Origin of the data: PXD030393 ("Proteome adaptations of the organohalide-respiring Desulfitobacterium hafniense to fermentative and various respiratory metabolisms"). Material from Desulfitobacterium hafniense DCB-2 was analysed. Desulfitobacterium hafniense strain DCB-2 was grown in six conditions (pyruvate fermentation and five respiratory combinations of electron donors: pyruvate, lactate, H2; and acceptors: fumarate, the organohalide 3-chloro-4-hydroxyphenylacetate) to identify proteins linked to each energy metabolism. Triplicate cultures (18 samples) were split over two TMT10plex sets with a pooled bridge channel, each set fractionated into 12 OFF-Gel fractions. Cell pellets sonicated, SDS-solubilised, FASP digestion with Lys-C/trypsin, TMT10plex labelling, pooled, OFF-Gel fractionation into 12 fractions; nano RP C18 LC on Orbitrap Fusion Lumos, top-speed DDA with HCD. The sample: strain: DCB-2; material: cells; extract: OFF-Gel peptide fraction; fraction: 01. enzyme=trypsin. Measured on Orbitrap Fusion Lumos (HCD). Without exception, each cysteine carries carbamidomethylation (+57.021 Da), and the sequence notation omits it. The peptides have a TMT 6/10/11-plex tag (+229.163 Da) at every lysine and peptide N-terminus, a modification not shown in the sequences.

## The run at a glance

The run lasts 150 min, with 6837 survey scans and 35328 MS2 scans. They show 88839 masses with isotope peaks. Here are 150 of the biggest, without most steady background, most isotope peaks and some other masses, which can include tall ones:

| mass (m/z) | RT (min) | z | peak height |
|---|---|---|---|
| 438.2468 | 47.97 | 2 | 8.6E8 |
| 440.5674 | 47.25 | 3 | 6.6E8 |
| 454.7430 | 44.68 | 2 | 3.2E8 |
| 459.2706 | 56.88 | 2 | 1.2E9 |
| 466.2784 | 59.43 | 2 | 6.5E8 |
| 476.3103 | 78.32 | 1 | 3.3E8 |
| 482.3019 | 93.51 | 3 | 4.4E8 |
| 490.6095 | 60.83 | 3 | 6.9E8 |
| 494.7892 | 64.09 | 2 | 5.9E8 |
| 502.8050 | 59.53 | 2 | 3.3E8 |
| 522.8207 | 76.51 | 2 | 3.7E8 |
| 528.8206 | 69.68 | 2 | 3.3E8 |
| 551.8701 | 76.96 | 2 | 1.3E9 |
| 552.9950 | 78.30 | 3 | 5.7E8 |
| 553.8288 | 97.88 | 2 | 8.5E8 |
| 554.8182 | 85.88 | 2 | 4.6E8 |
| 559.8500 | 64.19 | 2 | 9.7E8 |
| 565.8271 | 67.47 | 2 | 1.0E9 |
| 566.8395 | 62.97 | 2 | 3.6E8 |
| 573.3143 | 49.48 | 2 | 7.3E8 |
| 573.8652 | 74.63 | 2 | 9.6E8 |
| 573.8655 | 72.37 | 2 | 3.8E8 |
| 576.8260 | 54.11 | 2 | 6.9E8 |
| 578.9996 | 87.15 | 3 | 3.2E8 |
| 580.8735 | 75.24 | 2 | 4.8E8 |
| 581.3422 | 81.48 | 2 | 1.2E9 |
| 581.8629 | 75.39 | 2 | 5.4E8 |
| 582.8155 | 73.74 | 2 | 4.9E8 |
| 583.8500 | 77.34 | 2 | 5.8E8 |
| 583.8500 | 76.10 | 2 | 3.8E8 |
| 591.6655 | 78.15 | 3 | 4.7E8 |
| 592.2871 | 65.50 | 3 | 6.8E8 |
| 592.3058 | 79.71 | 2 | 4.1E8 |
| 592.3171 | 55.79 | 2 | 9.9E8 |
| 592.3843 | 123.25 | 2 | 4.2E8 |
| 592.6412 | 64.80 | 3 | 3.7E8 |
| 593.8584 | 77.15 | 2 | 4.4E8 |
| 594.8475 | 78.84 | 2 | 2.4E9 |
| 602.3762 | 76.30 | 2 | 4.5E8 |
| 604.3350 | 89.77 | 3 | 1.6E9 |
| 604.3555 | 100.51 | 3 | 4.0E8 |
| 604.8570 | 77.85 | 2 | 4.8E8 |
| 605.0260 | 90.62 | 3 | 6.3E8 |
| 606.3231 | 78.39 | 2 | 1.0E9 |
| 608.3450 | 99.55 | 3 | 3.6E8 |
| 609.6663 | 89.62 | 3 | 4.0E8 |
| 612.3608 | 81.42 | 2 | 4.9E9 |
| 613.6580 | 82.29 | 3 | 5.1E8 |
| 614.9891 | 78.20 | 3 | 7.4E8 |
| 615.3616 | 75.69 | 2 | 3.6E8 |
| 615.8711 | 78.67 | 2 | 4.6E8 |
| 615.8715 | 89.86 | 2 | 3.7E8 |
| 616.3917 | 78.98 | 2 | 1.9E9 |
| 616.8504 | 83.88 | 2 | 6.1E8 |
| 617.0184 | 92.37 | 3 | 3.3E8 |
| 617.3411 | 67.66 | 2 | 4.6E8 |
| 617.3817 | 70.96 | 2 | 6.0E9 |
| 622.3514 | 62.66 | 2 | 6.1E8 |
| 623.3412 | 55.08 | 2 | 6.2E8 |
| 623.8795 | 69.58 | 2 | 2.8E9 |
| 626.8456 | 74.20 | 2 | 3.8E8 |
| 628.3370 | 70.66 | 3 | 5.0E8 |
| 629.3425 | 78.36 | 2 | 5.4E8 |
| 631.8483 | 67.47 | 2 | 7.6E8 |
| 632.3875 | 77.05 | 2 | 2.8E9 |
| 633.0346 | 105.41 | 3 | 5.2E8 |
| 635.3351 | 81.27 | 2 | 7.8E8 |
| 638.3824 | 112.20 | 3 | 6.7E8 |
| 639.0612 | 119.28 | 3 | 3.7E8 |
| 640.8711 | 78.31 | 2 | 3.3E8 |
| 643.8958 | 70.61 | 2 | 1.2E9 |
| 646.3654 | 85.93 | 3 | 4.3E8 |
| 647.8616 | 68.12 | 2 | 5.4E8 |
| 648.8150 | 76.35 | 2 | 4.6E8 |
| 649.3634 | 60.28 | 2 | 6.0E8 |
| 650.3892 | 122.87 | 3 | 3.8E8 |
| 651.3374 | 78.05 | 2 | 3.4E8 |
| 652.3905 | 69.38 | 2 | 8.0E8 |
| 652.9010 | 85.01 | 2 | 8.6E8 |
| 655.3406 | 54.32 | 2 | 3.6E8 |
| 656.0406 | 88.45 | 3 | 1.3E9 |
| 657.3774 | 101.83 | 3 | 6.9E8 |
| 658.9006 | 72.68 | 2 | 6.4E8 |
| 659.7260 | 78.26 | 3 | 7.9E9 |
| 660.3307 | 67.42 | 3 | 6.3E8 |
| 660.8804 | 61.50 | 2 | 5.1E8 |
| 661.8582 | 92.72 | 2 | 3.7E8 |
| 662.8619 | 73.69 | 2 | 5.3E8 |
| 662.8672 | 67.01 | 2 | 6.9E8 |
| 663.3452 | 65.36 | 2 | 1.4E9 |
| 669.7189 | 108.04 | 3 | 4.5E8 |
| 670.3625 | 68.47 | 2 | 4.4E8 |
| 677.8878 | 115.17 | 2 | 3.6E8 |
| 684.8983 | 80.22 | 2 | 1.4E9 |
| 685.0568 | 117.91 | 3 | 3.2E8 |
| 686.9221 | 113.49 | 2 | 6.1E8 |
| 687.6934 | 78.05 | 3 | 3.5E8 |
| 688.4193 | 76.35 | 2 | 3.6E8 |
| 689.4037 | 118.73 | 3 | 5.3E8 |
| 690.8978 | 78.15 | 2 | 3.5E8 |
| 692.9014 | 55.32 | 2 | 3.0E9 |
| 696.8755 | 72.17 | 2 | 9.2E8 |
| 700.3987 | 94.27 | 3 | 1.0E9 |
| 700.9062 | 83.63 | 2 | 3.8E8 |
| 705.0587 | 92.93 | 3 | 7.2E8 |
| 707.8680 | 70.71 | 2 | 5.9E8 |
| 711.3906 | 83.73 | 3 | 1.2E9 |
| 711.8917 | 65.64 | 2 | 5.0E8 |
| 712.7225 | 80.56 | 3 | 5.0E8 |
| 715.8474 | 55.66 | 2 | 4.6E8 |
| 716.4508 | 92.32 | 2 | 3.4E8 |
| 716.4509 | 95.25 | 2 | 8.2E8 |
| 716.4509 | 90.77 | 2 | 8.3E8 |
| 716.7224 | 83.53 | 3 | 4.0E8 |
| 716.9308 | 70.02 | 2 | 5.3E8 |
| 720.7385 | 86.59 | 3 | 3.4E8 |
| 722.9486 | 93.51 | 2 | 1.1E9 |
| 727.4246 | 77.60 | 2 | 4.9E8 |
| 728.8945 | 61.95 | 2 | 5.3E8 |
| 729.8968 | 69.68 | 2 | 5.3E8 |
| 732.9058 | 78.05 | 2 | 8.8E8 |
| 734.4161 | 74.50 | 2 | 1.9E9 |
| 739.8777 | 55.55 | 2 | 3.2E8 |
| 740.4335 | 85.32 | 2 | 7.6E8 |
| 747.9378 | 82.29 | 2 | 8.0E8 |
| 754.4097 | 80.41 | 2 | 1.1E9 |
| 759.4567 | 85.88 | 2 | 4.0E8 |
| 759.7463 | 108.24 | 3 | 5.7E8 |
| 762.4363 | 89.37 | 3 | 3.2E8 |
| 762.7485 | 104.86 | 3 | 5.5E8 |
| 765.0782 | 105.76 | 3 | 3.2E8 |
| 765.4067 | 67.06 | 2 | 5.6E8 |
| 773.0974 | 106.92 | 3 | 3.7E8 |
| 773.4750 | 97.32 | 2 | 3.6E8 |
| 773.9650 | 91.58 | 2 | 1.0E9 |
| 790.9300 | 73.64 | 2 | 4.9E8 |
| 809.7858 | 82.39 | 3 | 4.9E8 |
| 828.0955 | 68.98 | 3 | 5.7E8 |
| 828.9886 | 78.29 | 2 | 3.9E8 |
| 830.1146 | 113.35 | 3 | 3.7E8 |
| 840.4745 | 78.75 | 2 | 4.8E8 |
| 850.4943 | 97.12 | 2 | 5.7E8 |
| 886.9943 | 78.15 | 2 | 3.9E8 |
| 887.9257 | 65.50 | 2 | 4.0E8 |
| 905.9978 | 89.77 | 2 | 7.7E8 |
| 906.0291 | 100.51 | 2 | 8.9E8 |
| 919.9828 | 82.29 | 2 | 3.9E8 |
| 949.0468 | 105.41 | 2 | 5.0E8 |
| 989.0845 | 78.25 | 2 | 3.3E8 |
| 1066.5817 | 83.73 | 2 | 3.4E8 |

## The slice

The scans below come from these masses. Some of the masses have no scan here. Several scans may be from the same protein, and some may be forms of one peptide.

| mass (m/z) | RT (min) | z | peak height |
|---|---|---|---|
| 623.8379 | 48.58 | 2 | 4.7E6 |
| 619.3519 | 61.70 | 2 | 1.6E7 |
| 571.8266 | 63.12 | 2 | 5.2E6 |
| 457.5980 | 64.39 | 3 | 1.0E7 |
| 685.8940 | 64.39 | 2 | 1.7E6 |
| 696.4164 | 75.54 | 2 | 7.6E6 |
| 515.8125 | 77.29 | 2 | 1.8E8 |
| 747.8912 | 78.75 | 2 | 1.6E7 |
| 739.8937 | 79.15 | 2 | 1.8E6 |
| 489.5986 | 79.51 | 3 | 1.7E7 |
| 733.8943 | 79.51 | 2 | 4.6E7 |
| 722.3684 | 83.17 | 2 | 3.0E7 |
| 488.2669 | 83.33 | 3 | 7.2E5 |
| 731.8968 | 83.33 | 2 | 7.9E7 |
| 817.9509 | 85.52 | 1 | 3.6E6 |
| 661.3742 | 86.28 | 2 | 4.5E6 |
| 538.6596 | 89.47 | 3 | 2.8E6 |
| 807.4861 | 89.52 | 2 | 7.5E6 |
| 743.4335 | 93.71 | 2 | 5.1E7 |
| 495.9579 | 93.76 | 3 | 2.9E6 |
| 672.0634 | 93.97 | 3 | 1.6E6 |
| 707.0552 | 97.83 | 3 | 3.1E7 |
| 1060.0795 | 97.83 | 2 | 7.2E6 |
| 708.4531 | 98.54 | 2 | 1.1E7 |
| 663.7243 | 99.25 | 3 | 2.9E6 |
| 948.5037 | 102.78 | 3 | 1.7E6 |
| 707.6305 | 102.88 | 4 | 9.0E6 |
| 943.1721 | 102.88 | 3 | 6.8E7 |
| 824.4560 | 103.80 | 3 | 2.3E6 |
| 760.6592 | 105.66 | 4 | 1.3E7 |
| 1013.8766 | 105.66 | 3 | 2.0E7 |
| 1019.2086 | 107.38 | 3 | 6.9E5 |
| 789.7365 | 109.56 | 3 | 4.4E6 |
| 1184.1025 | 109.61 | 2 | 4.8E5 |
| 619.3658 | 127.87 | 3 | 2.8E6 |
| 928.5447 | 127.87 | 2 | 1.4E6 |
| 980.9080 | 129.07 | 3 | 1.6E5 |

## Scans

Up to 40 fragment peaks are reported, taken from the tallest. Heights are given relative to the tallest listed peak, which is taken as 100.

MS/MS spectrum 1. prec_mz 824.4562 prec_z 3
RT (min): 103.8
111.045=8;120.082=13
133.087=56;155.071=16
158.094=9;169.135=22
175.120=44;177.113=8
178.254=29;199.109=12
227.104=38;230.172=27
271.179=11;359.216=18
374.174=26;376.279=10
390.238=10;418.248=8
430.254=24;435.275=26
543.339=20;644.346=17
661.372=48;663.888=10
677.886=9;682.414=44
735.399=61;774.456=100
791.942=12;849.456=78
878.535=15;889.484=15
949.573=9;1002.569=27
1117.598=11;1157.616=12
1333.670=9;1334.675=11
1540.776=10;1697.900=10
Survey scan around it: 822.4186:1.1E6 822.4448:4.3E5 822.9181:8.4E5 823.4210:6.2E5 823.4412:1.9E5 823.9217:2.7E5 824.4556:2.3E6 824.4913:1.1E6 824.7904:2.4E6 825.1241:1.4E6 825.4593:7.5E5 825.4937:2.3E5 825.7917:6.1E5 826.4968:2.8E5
Marked peaks:
175.120	y1
435.275	y3
661.372	y5
774.456	y6
889.484	y7
1002.569	y8
1117.598	y9
1333.670	y11
359.216	b1
430.254	b2
543.339	b3
677.886	b11^2
735.399	b12^2
791.942	b13^2
1697.900	b14
849.456	b14^2
158.094	y1-17
271.179	y2-17
418.248	y3-17
644.346	y5-17
682.414	b4-17
390.238	b5-17^2
878.535	b6-17
949.573	b7-17
199.109	int PE-28
227.104	int PE
374.174	int PEF
120.082	F immonium
230.172	tag ion
1334.675	y11 13C
First choice: EAIRPVAATSEDLDIPEFLR, 99%

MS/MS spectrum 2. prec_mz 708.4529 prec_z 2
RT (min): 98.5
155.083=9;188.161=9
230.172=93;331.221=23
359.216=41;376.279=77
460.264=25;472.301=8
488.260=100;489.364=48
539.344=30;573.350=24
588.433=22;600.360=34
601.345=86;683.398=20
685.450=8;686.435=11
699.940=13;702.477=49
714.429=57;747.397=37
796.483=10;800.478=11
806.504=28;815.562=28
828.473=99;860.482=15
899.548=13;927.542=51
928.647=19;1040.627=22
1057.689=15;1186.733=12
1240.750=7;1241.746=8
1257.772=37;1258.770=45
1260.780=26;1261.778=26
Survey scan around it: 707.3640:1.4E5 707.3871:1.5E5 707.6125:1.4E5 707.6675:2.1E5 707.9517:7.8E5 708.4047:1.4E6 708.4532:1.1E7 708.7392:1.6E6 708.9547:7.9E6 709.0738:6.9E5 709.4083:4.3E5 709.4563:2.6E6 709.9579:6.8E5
Marked peaks:
376.279	y1
489.364	y2
588.433	y3
702.477	y4
815.562	y5
928.647	y6
1057.689	y7
359.216	b1
488.260	b2
601.345	b3
714.429	b4
828.473	b5
927.542	b6
1040.627	b7
685.450	y4-17
331.221	a1
460.264	a2
573.350	a3
686.435	a4
800.478	a5
899.548	a6
699.940	p-17^2
230.172	tag ion
First choice: EELINVLK, 99%
Probably co-isolated: LEAGM[Oxidation]ILTNEPGIYK/3 at m/z 708.41, with b2 472.301, y2 539.344, b4 600.360, b5 747.397, y5 806.504, b6 860.482

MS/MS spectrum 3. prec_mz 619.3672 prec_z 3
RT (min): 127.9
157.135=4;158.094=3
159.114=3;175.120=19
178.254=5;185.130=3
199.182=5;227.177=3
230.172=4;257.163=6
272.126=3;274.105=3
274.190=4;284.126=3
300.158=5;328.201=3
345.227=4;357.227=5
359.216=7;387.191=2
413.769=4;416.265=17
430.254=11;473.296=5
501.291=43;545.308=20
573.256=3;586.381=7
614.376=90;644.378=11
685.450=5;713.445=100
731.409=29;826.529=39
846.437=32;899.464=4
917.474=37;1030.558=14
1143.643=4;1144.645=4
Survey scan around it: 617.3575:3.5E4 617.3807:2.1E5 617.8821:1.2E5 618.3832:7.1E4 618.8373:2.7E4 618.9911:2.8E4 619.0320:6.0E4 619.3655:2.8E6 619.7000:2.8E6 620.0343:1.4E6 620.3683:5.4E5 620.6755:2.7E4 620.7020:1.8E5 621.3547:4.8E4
Marked peaks:
175.120	y1
274.190	y2
345.227	y3
416.265	y4
545.308	y5
644.378	y6
731.409	y7
846.437	y8
917.474	y9
1030.558	y10
1143.643	y11
359.216	b1
430.254	b2
501.291	b3
614.376	b4
713.445	b5
826.529	b6
158.094	y1-17
257.163	y2-17
328.201	y3-17
899.464	y9-18
473.296	a3
586.381	a4
685.450	a5
157.135	int AL-28
185.130	int AL
199.182	int LL-28
227.177	int LL
272.126	int EAA
274.105	int ADS
300.158	int LAD
387.191	int LADS
230.172	tag ion
1144.645	y11 13C
First choice: EAALVLLADSVEAAVR, 99%

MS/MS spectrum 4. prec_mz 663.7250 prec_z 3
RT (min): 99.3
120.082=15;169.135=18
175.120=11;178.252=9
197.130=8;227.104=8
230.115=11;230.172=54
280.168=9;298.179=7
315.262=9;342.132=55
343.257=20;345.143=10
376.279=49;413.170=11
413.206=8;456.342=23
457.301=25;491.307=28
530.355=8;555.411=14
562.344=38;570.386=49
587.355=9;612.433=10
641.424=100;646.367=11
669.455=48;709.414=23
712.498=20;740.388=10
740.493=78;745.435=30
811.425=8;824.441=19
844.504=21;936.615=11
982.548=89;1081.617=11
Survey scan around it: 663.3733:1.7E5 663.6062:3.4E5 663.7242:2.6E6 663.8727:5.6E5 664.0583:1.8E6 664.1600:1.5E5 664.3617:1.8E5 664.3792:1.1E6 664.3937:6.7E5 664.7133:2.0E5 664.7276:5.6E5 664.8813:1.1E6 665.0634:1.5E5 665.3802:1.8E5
Marked peaks:
376.279	y1
491.307	y2
562.344	y3
709.414	y4
824.441	y5
343.257	b1
456.342	b2
555.411	b3
612.433	b4
669.455	b5
740.493	b6
936.615	b8
315.262	a1
712.498	a6
280.168	int PVT-18
298.179	int PVT
345.143	int TQD
120.082	F immonium
230.172	tag ion
First choice: IIVGGAPVTQDFADK, 99%

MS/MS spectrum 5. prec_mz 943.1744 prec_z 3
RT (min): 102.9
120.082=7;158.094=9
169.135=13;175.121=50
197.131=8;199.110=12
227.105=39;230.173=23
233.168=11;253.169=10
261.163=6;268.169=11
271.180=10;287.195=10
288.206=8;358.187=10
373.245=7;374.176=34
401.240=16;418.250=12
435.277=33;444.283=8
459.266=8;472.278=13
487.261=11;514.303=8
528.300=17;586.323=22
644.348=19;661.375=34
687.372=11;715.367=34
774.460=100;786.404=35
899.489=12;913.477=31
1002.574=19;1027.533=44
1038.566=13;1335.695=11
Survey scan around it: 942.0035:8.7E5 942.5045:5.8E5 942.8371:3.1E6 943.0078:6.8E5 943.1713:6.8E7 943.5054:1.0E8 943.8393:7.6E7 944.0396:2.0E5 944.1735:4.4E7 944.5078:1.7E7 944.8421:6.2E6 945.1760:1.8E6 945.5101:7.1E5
Against scan 1, this peptide measures about 356.15 Da heavier. Shared peaks include that scan's y1, y3, y5, y6 and y8. Moved by the same mass, divided by the ion's charge: scan 1's b1 to 715.367 (b5 here), b2 to 786.404 (b6 here), b3 to 899.489 (b7 here), b12^2 to 913.477 (b16^2 here), b14^2 to 1027.533 (b18^2 here).
Marked peaks:
175.121	y1
288.206	y2
435.277	y3
661.375	y5
774.460	y6
1002.574	y8
287.195	b1
401.240	b2
472.278	b3
586.323	b4
715.367	b5
786.404	b6
899.489	b7
528.300	b8^2
913.477	b16^2
1027.533	b18^2
158.094	y1-17
271.180	y2-17
418.250	y3-17
644.348	y5-17
1038.566	b8-17
373.245	a2
444.283	a3
687.372	a5
169.135	int PV-28
197.131	int PV
199.110	int PE-28
227.105	int PE
233.168	int FL-28
261.163	int FL
268.169	int PVA
374.176	int PEF
487.261	int IPEF
120.082	F immonium
230.173	tag ion
First choice: GNANEAIRPVAATSEDLDIPEFLR, 99%

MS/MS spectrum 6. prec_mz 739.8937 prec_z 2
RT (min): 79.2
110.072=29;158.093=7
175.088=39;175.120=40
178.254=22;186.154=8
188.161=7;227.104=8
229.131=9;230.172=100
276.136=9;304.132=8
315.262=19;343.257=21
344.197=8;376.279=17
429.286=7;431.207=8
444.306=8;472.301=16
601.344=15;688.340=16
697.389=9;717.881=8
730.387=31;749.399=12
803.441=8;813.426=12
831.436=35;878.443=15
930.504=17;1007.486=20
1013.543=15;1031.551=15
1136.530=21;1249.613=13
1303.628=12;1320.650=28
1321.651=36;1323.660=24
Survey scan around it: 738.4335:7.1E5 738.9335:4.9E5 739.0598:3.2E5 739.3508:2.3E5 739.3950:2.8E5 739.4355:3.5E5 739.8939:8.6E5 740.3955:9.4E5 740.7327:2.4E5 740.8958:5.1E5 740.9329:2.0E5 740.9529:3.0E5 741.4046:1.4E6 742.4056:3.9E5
Marked peaks:
175.120	y1
749.399	y6
878.443	y7
1007.486	y8
1136.530	y9
343.257	b1
472.301	b2
601.344	b3
730.387	b4
831.436	b5
930.504	b6
1031.551	b7
158.093	y1-17
229.131	y2-17
431.207	y3-17
813.426	b5-18
1013.543	b7-18
315.262	a1
444.306	a2
803.441	a5
276.136	int TW[Oxidation]-28
304.132	int TW[Oxidation]
230.172	tag ion
First choice: LEEETVTW[Oxidation]AR, 75%

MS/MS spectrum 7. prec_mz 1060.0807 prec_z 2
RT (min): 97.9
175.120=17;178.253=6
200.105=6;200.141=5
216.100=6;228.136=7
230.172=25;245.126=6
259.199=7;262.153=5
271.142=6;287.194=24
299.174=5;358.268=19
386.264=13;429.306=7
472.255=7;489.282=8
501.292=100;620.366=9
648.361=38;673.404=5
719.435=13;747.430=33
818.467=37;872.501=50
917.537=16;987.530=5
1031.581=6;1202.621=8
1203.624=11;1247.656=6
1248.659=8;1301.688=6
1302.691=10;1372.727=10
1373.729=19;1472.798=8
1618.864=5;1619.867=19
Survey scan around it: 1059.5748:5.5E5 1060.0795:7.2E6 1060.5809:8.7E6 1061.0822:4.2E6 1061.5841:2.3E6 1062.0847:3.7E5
Marked peaks:
175.120	y1
262.153	y2
489.282	y4
673.404	y6
872.501	y8
987.530	y9
1202.621	y11
1301.688	y12
1372.727	y13
1618.864	y15
287.194	b1
386.264	b2
501.292	b3
648.361	b4
747.430	b5
818.467	b6
917.537	b7
1031.581	b8
1247.656	b10
245.126	y2-17
472.255	y4-17
259.199	a1
358.268	a2
620.366	a4
719.435	a5
200.105	int AQ
200.141	int IN-28
216.100	int NT
228.136	int IN
271.142	int AQA
299.174	int AIN
230.172	tag ion
1203.624	y11 13C
1248.659	b10 13C
First choice: GVDFVAVNTDAQAINLSR, 99%

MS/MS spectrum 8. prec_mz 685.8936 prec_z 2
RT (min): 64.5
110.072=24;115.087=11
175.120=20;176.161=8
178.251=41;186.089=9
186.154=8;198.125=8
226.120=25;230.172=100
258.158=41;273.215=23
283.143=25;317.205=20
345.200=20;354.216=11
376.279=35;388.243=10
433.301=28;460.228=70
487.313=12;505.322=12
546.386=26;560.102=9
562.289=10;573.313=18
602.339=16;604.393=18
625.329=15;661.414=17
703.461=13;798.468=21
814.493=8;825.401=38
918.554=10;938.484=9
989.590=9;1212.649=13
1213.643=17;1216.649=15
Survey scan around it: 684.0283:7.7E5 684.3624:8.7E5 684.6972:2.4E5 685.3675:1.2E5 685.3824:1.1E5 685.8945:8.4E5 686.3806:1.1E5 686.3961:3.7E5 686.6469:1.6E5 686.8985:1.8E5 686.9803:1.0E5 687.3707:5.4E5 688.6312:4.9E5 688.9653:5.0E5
Marked peaks:
376.279	y1
433.301	y2
546.386	y3
661.414	y4
798.468	y5
345.200	b1
460.228	b2
573.313	b3
825.401	b5
938.484	b6
317.205	a1
110.072	H immonium
230.172	tag ion
First choice: DDIHDIGK, 99%

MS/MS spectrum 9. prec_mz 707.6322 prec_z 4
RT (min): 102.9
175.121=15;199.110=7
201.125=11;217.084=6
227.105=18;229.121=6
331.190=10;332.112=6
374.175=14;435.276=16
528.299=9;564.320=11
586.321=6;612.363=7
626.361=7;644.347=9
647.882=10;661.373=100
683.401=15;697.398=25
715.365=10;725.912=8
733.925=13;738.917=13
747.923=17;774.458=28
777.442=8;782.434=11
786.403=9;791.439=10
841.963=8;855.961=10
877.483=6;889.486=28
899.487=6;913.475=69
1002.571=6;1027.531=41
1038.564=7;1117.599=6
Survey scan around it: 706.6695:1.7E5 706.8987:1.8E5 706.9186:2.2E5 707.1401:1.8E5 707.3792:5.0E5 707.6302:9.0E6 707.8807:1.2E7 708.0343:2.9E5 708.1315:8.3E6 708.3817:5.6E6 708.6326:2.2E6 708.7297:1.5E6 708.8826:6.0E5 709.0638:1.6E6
The same neutral mass as scan 5, in a different charge state and at about the same time. The peaks in common include that scan's b8^2, b16^2, b18^2, y1, y3, y5, y6 and y8.
Marked peaks:
175.121	y1
435.276	y3
564.320	y4
661.373	y5
331.190	y5^2
774.458	y6
889.486	y7
1002.571	y8
1117.599	y9
586.321	b4
715.365	b5
786.403	b6
899.487	b7
528.299	b8^2
626.361	b10^2
697.398	b12^2
747.923	b13^2
791.439	b14^2
855.961	b15^2
913.475	b16^2
1027.531	b18^2
644.347	y5-17
1038.564	b8-17
738.917	b13-18^2
782.434	b14-18^2
199.110	int PE-28
201.125	int DL-28
217.084	int SE
227.105	int PE
229.121	int DL
332.112	int SED
374.175	int PEF
First choice: GNANEAIRPVAATSEDLDIPEFLR, 99%

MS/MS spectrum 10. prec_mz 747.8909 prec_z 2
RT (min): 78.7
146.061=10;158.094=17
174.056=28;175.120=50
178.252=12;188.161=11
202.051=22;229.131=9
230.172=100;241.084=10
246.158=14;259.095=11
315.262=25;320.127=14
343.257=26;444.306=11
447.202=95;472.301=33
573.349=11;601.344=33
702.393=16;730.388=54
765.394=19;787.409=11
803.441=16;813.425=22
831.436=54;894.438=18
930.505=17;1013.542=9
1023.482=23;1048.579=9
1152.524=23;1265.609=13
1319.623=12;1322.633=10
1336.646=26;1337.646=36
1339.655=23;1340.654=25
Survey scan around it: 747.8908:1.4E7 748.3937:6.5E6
Marked peaks:
175.120	y1
246.158	y2
765.394	y6
894.438	y7
1023.482	y8
1152.524	y9
343.257	b1
472.301	b2
601.344	b3
730.388	b4
831.436	b5
930.505	b6
158.094	y1-17
229.131	y2-17
447.202	y3-17
813.425	b5-18
1013.542	b7-18
315.262	a1
444.306	a2
573.349	a3
702.393	a4
803.441	a5
241.084	int EE-18
259.095	int EE
320.127	int TW[Dioxidation]
230.172	tag ion
First choice: LEEETVTW[Dioxidation]AR, 90%

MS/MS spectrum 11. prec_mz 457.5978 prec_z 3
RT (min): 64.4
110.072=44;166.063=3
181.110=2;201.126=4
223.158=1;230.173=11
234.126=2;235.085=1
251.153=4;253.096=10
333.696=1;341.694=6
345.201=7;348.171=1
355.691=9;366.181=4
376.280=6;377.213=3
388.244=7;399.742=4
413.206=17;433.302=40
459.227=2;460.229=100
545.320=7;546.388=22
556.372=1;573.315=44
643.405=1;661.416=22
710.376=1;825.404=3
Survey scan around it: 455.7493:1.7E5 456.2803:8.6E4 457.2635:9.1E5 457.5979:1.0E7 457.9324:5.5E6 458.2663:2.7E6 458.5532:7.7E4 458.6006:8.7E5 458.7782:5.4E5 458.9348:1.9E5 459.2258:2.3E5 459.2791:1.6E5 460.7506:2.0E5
The same neutral mass as scan 8, at another charge and at about the same time. Shared peaks include that scan's b1, b2, b3, b5, y1, y2, y3 and y4.
Marked peaks:
376.280	y1
433.302	y2
546.388	y3
661.416	y4
399.742	y5^2
345.201	b1
460.229	b2
573.315	b3
710.376	b4
355.691	b4^2
825.404	b5
413.206	b5^2
643.405	y4-18
545.320	a3
223.158	int IH-28
251.153	int IH
253.096	int HD
366.181	int DIH
110.072	H immonium
230.173	tag ion
First choice: DDIHDIGK, 99%

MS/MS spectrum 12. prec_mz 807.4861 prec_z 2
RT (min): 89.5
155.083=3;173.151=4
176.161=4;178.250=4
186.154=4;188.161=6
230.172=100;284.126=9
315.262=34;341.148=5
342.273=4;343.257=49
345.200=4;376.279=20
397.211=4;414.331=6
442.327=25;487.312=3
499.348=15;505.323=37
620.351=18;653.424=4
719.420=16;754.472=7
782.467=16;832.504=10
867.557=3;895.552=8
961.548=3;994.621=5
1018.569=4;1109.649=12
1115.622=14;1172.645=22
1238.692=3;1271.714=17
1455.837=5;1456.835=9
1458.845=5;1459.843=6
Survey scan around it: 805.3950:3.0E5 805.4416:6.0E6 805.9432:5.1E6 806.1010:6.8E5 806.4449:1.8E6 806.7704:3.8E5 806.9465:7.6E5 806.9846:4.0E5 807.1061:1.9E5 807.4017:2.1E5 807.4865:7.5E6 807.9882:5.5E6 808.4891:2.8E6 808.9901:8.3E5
Marked peaks:
376.279	y1
505.323	y2
620.351	y3
719.420	y4
832.504	y5
961.548	y6
1018.569	y7
1115.622	y8
1172.645	y9
1271.714	y10
343.257	b1
442.327	b2
499.348	b3
653.424	b5
782.467	b6
895.552	b7
994.621	b8
1109.649	b9
1238.692	b10
487.312	y2-18
315.262	a1
414.331	a2
754.472	a6
867.557	a7
155.083	int GP
284.126	int PGE
341.148	int GPGE
397.211	int PGEI
230.172	tag ion
First choice: IVGPGEIVDEK, 99%

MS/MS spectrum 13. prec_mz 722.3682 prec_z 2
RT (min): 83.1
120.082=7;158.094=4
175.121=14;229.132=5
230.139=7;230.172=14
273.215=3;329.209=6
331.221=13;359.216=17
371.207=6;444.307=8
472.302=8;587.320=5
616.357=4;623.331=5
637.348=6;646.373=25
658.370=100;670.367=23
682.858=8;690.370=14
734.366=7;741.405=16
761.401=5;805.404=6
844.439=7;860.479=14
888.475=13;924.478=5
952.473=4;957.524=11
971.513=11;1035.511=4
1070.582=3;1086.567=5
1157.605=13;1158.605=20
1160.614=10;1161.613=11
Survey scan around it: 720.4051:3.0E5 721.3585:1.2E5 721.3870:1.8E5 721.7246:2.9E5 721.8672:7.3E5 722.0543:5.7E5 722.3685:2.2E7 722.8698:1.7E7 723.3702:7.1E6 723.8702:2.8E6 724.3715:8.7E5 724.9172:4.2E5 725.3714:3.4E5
Marked peaks:
175.121	y1
359.216	b1
472.302	b2
734.366	b4
805.404	b5
952.473	b6
158.094	y1-17
229.132	y2-17
646.373	y6-64
761.401	y7-64
670.367	b4-64
741.405	b5-64
888.475	b6-64
1035.511	b7-64
331.221	a1
444.307	a2
924.478	a6
690.370	p-64^2
120.082	F immonium
230.172	tag ion
First choice: ELM[Oxidation]DAFM[Oxidation]VAR, 99%

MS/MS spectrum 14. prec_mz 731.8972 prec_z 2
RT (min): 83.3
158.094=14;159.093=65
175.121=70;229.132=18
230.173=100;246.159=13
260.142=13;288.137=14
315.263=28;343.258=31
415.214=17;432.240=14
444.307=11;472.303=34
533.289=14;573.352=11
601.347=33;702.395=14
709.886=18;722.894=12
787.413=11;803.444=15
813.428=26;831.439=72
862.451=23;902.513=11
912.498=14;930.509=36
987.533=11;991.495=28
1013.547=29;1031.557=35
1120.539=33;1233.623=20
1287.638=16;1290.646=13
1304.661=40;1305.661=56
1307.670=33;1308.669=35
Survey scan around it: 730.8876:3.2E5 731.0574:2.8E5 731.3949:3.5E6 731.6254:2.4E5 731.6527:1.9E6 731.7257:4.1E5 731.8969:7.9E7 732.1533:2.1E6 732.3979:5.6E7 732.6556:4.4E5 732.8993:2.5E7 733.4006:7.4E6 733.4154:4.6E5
Compared with scan 10, this peptide measures about 31.99 Da lighter. Recurring here: scan 10's b1, b2, b3, b5, b6, y1 and y2. Shifted by that mass: scan 10's y7 to 862.451, y8 to 991.495, y9 to 1120.539.
Marked peaks:
175.121	y1
246.159	y2
432.240	y3
533.289	y4
862.451	y7
991.495	y8
1120.539	y9
343.258	b1
472.303	b2
601.347	b3
831.439	b5
930.509	b6
1031.557	b7
158.094	y1-17
229.132	y2-17
415.214	y3-17
813.428	b5-18
912.498	b6-18
1013.547	b7-18
315.263	a1
444.307	a2
573.352	a3
803.444	a5
902.513	a6
722.894	p-18^2
260.142	int TW-28
288.137	int TW
159.093	W immonium
230.173	tag ion
First choice: LEEETVTWAR, 98%

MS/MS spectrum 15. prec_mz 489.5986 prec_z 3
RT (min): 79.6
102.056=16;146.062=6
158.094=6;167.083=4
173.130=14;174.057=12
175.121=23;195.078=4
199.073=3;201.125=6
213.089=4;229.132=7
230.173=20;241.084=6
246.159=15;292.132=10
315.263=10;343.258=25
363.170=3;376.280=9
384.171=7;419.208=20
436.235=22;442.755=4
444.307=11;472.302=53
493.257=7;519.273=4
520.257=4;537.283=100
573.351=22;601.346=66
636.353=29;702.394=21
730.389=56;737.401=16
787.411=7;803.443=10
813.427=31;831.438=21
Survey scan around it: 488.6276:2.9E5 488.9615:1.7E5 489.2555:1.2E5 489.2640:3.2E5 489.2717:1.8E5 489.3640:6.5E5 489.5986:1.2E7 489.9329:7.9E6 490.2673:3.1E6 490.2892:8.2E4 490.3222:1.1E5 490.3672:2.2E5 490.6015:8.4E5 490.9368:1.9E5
Relative to scan 14, this peptide measures about 3.99 Da heavier. The peaks in common include that scan's b1, b2, b3, b5, y1 and y2. Moved by the same mass: scan 14's y3 to 436.235, y4 to 537.283.
Marked peaks:
175.121	y1
246.159	y2
436.235	y3
537.283	y4
636.353	y5
737.401	y6
343.258	b1
472.302	b2
601.346	b3
730.389	b4
831.438	b5
158.094	y1-17
229.132	y2-17
419.208	y3-17
519.273	y4-18
520.257	y4-17
813.427	b5-18
315.263	a1
444.307	a2
573.351	a3
702.394	a4
803.443	a5
173.130	int TV-28
201.125	int TV
292.132	int TW[Trp->Kynurenin]
363.170	int TW[Trp->Kynurenin]A
102.056	E immonium
230.173	tag ion
First choice: LEEETVTW[Trp->Kynurenin]AR, 90%

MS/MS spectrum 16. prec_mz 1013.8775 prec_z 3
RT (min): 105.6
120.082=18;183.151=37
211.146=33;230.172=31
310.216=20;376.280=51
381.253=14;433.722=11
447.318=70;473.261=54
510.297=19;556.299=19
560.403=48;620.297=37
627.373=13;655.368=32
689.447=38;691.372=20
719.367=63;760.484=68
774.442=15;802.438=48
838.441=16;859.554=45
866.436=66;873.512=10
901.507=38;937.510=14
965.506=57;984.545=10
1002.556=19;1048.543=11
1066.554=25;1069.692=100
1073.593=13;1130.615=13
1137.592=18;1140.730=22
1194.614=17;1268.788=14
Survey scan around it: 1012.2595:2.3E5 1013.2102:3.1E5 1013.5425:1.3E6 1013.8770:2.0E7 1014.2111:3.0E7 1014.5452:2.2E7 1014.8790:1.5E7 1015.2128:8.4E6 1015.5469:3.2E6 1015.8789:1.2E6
Marked peaks:
376.280	y1
447.318	y2
560.403	y3
689.447	y4
760.484	y5
859.554	y6
1069.692	y8
1140.730	y9
1268.788	y11
473.261	b3
620.297	b4
719.367	b5
866.436	b6
965.506	b7
1066.554	b8
1137.592	b9
1194.614	b10
556.299	b4-64
655.368	b5-64
802.438	b6-64
901.507	b7-64
1002.556	b8-64
1048.543	b8-18
1073.593	b9-64
1130.615	b10-64
691.372	a5
838.441	a6
937.510	a7
183.151	int PI-28
211.146	int PI
310.216	int PIV
381.253	int APIV
510.297	int PIVAE
120.082	F immonium
230.172	tag ion
First choice: GADM[Oxidation]VFVTAGM[Oxidation]GGGTGTGAAPIVAEIAK, 99%

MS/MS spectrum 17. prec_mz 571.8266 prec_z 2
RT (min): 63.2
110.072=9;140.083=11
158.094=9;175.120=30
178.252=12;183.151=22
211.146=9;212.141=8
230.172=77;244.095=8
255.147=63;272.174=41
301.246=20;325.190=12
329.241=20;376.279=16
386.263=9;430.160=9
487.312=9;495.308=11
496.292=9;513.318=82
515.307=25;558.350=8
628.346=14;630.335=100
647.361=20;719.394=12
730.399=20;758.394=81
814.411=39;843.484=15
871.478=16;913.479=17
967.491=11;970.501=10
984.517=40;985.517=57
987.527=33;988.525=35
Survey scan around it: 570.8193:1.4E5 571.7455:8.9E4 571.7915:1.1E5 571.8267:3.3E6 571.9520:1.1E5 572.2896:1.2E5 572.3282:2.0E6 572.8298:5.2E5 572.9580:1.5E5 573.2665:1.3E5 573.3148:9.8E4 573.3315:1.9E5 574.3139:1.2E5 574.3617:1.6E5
Marked peaks:
175.120	y1
272.174	y2
513.318	y4
628.346	y5
814.411	y7
329.241	b1
386.263	b2
515.307	b3
630.335	b4
758.394	b5
871.478	b6
158.094	y1-17
255.147	y2-17
495.308	y4-18
496.292	y4-17
301.246	a1
487.312	a3
730.399	a5
843.484	a6
183.151	int IP-28
211.146	int IP
244.095	int DQ
430.160	int GEDQ
230.172	tag ion
First choice: VGEDQIPR, 99%

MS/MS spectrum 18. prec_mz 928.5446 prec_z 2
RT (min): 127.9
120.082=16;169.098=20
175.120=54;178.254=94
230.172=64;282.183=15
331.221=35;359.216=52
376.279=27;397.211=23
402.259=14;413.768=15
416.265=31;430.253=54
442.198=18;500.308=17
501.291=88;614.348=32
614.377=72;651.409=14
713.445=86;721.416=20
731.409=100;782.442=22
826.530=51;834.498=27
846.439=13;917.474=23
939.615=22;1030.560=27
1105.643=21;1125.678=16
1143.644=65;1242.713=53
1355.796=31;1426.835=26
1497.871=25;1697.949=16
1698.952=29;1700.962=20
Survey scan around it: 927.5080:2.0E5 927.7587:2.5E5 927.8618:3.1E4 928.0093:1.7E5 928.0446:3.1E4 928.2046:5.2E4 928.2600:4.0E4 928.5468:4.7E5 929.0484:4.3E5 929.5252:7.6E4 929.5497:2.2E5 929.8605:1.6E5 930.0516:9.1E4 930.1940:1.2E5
Same neutral mass as scan 3, in a different charge state and at about the same time. Recurring here: scan 3's b6, y1, y4, y7, y8, y9, y10 and y11.
Marked peaks:
175.120	y1
416.265	y4
731.409	y7
846.439	y8
917.474	y9
1030.560	y10
1143.644	y11
1242.713	y12
1355.796	y13
1426.835	y14
1497.871	y15
359.216	b1
430.253	b2
501.291	b3
614.377	b4
713.445	b5
826.530	b6
939.615	b7
1125.678	b9
331.221	a1
402.259	a2
230.172	tag ion
First choice: EAALVLLADSVEAAVR, 99%

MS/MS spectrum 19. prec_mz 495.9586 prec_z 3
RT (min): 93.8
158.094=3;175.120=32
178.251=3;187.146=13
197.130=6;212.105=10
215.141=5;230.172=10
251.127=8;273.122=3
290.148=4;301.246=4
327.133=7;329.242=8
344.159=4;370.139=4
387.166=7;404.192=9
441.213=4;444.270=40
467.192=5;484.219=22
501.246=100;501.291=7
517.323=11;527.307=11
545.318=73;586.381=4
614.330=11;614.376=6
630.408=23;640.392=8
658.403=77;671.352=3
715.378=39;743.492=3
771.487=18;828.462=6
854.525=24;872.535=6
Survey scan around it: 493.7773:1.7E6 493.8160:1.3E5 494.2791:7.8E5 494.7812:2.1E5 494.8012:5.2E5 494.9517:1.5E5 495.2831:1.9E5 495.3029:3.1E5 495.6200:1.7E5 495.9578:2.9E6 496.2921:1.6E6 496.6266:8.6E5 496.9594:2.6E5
Marked peaks:
175.120	y1
290.148	y2
404.192	y3
501.246	y4
251.127	y4^2
614.330	y5
715.378	y6
828.462	y7
329.242	b1
444.270	b2
545.318	b3
658.403	b4
771.487	b5
872.535	b6
158.094	y1-17
273.122	y2-17
387.166	y3-17
484.219	y4-17
527.307	b3-18
640.392	b4-18
854.525	b6-18
301.246	a1
517.323	a3
630.408	a4
743.492	a5
187.146	int TL-28
197.130	int TL-18
212.105	int PN
215.141	int TL
327.133	int PND
230.172	tag ion
First choice: VDTLITIPNDR, 99%

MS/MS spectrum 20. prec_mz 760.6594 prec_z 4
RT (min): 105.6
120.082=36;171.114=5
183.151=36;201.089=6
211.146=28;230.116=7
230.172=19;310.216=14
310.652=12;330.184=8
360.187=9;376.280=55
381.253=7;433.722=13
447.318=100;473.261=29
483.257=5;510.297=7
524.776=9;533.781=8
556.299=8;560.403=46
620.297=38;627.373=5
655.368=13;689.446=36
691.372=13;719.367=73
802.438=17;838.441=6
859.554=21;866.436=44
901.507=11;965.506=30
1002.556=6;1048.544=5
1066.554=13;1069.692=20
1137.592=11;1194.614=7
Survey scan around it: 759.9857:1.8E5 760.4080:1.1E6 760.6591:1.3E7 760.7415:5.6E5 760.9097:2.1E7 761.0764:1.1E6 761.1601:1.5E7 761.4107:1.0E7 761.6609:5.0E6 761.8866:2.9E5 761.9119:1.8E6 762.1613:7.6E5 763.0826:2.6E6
Same neutral mass as scan 16, at another charge and at about the same time. Shared peaks include scan 16's b9, b10, y1, y2, y3, y4, y6 and y8.
Marked peaks:
376.280	y1
447.318	y2
560.403	y3
689.446	y4
859.554	y6
1069.692	y8
473.261	b3
620.297	b4
719.367	b5
866.436	b6
965.506	b7
1066.554	b8
1137.592	b9
1194.614	b10
556.299	b4-64
655.368	b5-64
802.438	b6-64
901.507	b7-64
1002.556	b8-64
1048.544	b8-18
691.372	a5
838.441	a6
171.114	int VA
183.151	int PI-28
201.089	int AE
211.146	int PI
230.116	int TAG
310.216	int PIV
381.253	int APIV
510.297	int PIVAE
120.082	F immonium
230.172	tag ion
First choice: GADM[Oxidation]VFVTAGM[Oxidation]GGGTGTGAAPIVAEIAK, 99%

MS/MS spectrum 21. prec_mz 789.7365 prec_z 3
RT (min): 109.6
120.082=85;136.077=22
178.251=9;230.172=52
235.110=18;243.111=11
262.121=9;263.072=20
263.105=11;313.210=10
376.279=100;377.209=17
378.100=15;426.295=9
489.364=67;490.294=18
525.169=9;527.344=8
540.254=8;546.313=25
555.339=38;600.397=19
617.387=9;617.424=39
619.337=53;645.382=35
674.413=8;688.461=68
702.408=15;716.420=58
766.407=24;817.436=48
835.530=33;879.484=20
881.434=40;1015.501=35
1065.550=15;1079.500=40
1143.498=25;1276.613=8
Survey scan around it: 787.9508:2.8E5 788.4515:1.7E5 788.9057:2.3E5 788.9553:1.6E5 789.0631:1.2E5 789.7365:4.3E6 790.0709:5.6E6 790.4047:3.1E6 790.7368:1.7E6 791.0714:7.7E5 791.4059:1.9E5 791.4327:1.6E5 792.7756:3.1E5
Marked peaks:
376.279	y1
489.364	y2
617.424	y3
688.461	y4
835.530	y5
377.209	b1
490.294	b2
619.337	b3
766.407	b4
881.434	b5
1143.498	b7
600.397	y3-17
426.295	b2-64
555.339	b3-64
702.408	b4-64
817.436	b5-64
1079.500	b7-64
235.110	int FD-28
243.111	int NQ
262.121	int FN
263.072	int DM[Oxidation]
263.105	int FD
378.100	int DM[Oxidation]D
525.169	int FDM[Oxidation]D
120.082	F immonium
230.172	tag ion
First choice: M[Oxidation]LEFDM[Oxidation]DFNQFAQIK, 99%

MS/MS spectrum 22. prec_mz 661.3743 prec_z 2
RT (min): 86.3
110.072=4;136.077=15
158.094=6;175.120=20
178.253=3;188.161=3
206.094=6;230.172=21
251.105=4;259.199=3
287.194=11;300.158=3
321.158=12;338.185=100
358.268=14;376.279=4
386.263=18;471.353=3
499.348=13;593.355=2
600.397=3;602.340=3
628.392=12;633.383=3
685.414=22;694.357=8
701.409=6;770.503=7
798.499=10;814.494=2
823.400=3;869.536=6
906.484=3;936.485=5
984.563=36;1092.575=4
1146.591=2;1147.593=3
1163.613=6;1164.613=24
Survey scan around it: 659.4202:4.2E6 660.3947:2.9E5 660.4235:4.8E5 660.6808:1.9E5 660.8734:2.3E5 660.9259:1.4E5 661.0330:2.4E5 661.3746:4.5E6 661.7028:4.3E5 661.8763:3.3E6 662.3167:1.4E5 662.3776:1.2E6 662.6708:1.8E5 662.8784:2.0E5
Marked peaks:
175.120	y1
338.185	y2
694.357	y6
823.400	y7
936.485	y8
287.194	b1
386.263	b2
499.348	b3
628.392	b4
685.414	b5
798.499	b6
869.536	b7
984.563	b8
158.094	y1-17
321.158	y2-17
259.199	a1
358.268	a2
471.353	a3
600.397	a4
770.503	a6
300.158	int IEG
136.077	Y immonium
230.172	tag ion
First choice: GVIEGLADYR, 99%

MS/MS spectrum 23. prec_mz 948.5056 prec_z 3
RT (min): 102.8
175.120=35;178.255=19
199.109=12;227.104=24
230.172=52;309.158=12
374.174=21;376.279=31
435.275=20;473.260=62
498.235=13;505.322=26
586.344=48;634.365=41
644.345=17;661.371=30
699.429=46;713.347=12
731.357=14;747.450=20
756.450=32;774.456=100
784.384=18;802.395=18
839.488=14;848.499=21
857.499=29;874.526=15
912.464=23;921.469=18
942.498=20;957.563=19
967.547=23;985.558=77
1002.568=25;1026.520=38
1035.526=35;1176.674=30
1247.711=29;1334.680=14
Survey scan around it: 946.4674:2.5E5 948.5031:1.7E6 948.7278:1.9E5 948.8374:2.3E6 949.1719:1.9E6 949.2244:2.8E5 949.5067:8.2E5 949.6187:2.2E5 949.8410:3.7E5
Marked peaks: no ion series assigned
First choice: unassigned

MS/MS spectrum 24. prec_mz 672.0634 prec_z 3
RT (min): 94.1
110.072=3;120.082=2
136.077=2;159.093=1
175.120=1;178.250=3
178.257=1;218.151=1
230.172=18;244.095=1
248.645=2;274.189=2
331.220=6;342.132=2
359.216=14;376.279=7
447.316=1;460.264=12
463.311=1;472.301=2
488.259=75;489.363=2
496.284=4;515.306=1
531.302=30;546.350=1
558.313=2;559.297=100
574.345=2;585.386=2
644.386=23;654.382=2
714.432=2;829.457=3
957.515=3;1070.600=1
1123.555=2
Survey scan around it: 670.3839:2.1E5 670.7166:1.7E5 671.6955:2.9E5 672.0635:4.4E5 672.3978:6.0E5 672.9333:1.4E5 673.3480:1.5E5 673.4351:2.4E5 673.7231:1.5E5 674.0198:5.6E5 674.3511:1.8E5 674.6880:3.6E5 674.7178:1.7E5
Marked peaks:
376.279	y1
489.363	y2
359.216	b1
472.301	b2
585.386	b3
714.432	b4
829.457	b5
957.515	b6
1070.600	b7
331.220	a1
230.172	tag ion
First choice: ELIEDQIVNNQLK, 90%

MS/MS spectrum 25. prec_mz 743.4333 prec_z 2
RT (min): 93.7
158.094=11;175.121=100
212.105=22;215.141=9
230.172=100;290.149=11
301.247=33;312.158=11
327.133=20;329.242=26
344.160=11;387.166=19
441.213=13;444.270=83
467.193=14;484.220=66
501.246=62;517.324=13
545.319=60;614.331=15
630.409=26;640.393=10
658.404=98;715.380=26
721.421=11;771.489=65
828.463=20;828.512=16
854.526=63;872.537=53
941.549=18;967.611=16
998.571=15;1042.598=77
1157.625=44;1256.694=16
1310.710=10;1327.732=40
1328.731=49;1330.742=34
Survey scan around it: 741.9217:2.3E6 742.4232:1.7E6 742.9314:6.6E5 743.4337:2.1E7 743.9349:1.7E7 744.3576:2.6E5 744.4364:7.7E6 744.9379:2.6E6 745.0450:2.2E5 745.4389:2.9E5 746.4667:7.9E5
The same neutral mass as scan 19, at another charge and at about the same time. The peaks in common include scan 19's b5, b6, y1, y2, y4, y5, y6 and y7.
Marked peaks:
175.121	y1
290.149	y2
501.246	y4
614.331	y5
715.380	y6
828.463	y7
941.549	y8
1042.598	y9
1157.625	y10
329.242	b1
444.270	b2
545.319	b3
658.404	b4
771.489	b5
872.537	b6
158.094	y1-17
387.166	y3-17
484.220	y4-17
640.393	b4-18
854.526	b6-18
967.611	b7-18
301.247	a1
517.324	a3
630.409	a4
212.105	int PN
215.141	int TL
327.133	int PND
230.172	tag ion
First choice: VDTLITIPNDR, 99%

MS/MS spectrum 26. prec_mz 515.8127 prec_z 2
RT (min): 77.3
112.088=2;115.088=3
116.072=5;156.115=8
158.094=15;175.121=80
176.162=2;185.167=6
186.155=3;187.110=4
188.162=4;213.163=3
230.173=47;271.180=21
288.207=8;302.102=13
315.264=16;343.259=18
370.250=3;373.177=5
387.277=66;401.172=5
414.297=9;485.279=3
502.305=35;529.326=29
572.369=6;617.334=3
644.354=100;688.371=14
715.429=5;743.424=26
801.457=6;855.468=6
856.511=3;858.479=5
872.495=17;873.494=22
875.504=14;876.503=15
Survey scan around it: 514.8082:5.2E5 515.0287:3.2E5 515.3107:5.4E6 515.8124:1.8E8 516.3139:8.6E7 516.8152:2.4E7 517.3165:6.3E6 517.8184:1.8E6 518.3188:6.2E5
Marked peaks:
175.121	y1
288.207	y2
387.277	y3
502.305	y4
617.334	y5
688.371	y6
343.259	b1
414.297	b2
529.326	b3
644.354	b4
743.424	b5
856.511	b6
158.094	y1-17
271.180	y2-17
370.250	y3-17
485.279	y4-17
315.264	a1
715.429	a5
185.167	int VL-28
213.163	int VL
302.102	int ADD
401.172	int ADDV
112.088	R-17 immonium
230.173	tag ion
First choice: IADDVLR, 99%

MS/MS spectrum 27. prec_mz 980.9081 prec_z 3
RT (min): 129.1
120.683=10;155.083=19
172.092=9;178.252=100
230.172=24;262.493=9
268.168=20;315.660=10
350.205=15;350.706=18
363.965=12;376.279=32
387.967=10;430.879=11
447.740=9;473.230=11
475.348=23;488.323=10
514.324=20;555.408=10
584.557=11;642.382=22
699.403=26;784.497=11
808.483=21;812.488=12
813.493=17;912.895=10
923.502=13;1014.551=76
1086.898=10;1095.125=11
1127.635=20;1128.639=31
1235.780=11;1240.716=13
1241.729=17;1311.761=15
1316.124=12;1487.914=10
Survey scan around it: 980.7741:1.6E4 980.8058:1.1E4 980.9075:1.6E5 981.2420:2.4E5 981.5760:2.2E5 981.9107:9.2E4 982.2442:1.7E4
Marked peaks:
376.279	y1
475.348	y2
808.483	y5
514.324	b3
642.382	b4
699.403	b5
812.488	b6
1014.551	b8
1127.635	b9
1240.716	b10
1311.761	b11
784.497	a6
268.168	int AVP
230.172	tag ion
1241.729	b10 13C
First choice: QGVQGISDLIAVPGLINLDFADVK, 99%

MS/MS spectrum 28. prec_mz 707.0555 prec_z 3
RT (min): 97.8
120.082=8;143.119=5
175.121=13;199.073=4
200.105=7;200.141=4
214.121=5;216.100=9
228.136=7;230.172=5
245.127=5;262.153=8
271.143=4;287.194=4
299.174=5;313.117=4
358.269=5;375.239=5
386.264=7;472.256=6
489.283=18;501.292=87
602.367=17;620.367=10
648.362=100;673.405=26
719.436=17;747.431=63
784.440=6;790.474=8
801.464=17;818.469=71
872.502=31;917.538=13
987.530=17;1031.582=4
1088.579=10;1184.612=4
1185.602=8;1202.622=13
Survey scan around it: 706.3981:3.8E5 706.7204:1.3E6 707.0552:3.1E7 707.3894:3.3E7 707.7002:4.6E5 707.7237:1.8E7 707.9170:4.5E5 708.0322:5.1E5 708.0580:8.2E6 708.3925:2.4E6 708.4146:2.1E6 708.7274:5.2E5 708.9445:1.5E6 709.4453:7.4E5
The same neutral mass as scan 7, in a different charge state and at about the same time. The peaks in common include scan 7's b8, y1, y2, y4, y6, y8, y9 and y11.
Marked peaks:
175.121	y1
262.153	y2
375.239	y3
489.283	y4
602.367	y5
673.405	y6
801.464	y7
872.502	y8
987.530	y9
1088.579	y10
1202.622	y11
287.194	b1
386.264	b2
501.292	b3
648.362	b4
747.431	b5
818.469	b6
917.538	b7
1031.582	b8
245.127	y2-17
472.256	y4-17
784.440	y7-17
1184.612	y11-18
1185.602	y11-17
358.269	a2
620.367	a4
719.436	a5
790.474	a6
200.105	int AQ
200.141	int IN-28
214.121	int VN
216.100	int NT
228.136	int IN
271.143	int AQA
299.174	int AIN
120.082	F immonium
230.172	tag ion
First choice: GVDFVAVNTDAQAINLSR, 99%

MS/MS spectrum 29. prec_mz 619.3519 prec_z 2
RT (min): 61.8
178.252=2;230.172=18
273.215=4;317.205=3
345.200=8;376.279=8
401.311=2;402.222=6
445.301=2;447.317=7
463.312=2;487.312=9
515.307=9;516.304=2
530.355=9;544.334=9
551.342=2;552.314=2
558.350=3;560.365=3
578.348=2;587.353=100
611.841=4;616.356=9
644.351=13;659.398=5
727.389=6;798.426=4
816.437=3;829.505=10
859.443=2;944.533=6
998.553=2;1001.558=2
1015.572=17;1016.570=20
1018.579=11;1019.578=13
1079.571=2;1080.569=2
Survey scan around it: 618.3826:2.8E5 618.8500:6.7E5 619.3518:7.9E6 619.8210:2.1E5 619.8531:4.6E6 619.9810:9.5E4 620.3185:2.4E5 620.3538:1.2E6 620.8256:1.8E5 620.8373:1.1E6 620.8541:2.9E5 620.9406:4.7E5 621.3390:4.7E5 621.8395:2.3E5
Marked peaks:
376.279	y1
447.317	y2
345.200	b1
402.222	b2
515.307	b3
644.351	b4
530.355	y3-64
659.398	y4-64
829.505	y6-64
727.389	b5-64
798.426	b6-64
317.205	a1
487.312	a3
616.356	a4
587.353	p-64^2
230.172	tag ion
First choice: DGLEM[Oxidation]AK, 99%

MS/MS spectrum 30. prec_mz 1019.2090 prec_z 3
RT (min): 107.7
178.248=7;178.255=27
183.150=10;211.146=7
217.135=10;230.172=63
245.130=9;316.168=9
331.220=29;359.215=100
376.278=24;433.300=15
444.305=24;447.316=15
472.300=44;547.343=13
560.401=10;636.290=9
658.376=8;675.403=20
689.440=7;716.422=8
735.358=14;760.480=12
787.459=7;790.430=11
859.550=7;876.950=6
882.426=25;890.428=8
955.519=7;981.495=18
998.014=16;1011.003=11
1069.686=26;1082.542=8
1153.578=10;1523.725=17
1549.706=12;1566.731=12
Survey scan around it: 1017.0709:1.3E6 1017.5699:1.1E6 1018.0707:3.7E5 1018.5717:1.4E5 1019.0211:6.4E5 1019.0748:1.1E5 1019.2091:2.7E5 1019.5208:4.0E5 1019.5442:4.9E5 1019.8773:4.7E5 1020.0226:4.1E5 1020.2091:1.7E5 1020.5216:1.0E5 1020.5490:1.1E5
Marked peaks:
376.278	y1
447.316	y2
560.401	y3
689.440	y4
760.480	y5
859.550	y6
1069.686	y8
636.290	b4
735.358	b5
882.426	b6
981.495	b7
1082.542	b8
1153.578	b9
230.172	tag ion
First choice: GADM[Dioxidation]VFVTAGM[Oxidation]GGGTGTGAAPIVAEIAK, 40%

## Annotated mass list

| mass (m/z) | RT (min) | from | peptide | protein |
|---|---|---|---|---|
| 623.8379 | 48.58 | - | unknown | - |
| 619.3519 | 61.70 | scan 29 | DGLEM[Oxidation]AK | Metal dependent phosphohydrolase (B8FUL4) |
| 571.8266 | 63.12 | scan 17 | VGEDQIPR | menB |
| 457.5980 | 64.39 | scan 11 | DDIHDIGK | a variant or close relative of Cobalamin B12-binding domain protein (B8FW55) |
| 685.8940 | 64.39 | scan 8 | DDIHDIGK | a variant or close relative of Cobalamin B12-binding domain protein (B8FW55) |
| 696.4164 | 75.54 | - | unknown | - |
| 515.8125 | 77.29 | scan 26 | IADDVLR | ftsZ |
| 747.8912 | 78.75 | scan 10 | LEEETVTW[Dioxidation]AR | menB |
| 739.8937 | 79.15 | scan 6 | LEEETVTW[Oxidation]AR (uncertain) | menB, if the peptide is right |
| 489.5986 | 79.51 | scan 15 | LEEETVTW[Trp->Kynurenin]AR | menB |
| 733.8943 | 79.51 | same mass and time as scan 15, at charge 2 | LEEETVTW[Trp->Kynurenin]AR | menB |
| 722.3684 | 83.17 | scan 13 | ELM[Oxidation]DAFM[Oxidation]VAR | menB |
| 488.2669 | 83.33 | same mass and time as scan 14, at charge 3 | LEEETVTWAR | menB |
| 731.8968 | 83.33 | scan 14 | LEEETVTWAR | menB |
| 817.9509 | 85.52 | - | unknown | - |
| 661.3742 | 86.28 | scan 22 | GVIEGLADYR | Cobalamin B12-binding domain protein (B8FW55) |
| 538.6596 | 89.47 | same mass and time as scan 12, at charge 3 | IVGPGEIVDEK | Metal dependent phosphohydrolase (B8FUL4) |
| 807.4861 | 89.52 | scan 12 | IVGPGEIVDEK | Metal dependent phosphohydrolase (B8FUL4) |
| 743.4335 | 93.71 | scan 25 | VDTLITIPNDR | ftsZ |
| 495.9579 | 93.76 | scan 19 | VDTLITIPNDR | ftsZ |
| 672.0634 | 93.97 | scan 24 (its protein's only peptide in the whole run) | ELIEDQIVNNQLK | Transcriptional regulator, GntR family (B8FYX4) (rests on one peptide) |
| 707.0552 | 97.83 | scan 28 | GVDFVAVNTDAQAINLSR | ftsZ |
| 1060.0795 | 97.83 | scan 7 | GVDFVAVNTDAQAINLSR | ftsZ |
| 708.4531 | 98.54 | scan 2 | EELINVLK | ftsZ |
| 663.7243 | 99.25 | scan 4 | IIVGGAPVTQDFADK | Cobalamin B12-binding domain protein (B8FW55) |
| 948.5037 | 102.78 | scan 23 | unknown | - |
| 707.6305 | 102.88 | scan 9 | GNANEAIRPVAATSEDLDIPEFLR | ftsZ |
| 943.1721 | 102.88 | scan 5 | GNANEAIRPVAATSEDLDIPEFLR | ftsZ |
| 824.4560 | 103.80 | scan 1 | EAIRPVAATSEDLDIPEFLR | ftsZ |
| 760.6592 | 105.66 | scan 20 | GADM[Oxidation]VFVTAGM[Oxidation]GGGTGTGAAPIVAEIAK | ftsZ |
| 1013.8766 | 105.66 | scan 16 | GADM[Oxidation]VFVTAGM[Oxidation]GGGTGTGAAPIVAEIAK | ftsZ |
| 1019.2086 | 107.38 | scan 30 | GADM[Dioxidation]VFVTAGM[Oxidation]GGGTGTGAAPIVAEIAK (only a guess) | ftsZ, if the peptide is right |
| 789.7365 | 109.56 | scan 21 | M[Oxidation]LEFDM[Oxidation]DFNQFAQIK | ftsZ |
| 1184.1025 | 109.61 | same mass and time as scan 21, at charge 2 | M[Oxidation]LEFDM[Oxidation]DFNQFAQIK | ftsZ |
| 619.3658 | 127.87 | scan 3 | EAALVLLADSVEAAVR | Metal dependent phosphohydrolase (B8FUL4) |
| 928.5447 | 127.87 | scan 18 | EAALVLLADSVEAAVR | Metal dependent phosphohydrolase (B8FUL4) |
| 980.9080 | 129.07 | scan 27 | QGVQGISDLIAVPGLINLDFADVK | ftsZ |

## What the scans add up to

- Scans 1, 2, 5, 7, 9, 16, 19, 20, 21, 25, 26, 27 and 28: 9 peptides of Cell division protein FtsZ (ftsZ, B8FT51). These scans cover residues 1-15, 37-54, 87-122, 158-168, 185-215 and 327-350 of its 353 residues. Scan 30 may belong here too.
- Scans 3, 12, 18 and 29: 3 peptides of Metal dependent phosphohydrolase (Dhaf_4279, B8FUL4). These scans cover residues 245-255, 570-576 and 627-642 of its 746 residues.
- Scans 4, 8, 11 and 22: 3 peptides of Cobalamin B12-binding domain protein (Dhaf_2641, B8FW55) or of its close relatives.
- Scans 10, 13, 14, 15 and 17: 3 peptides of 1,4-dihydroxy-2-naphthoyl-CoA synthase (menB, B8FTZ0). These scans cover residues 44-53, 92-99 and 204-213 of its 279 residues. Scan 6 may belong here too.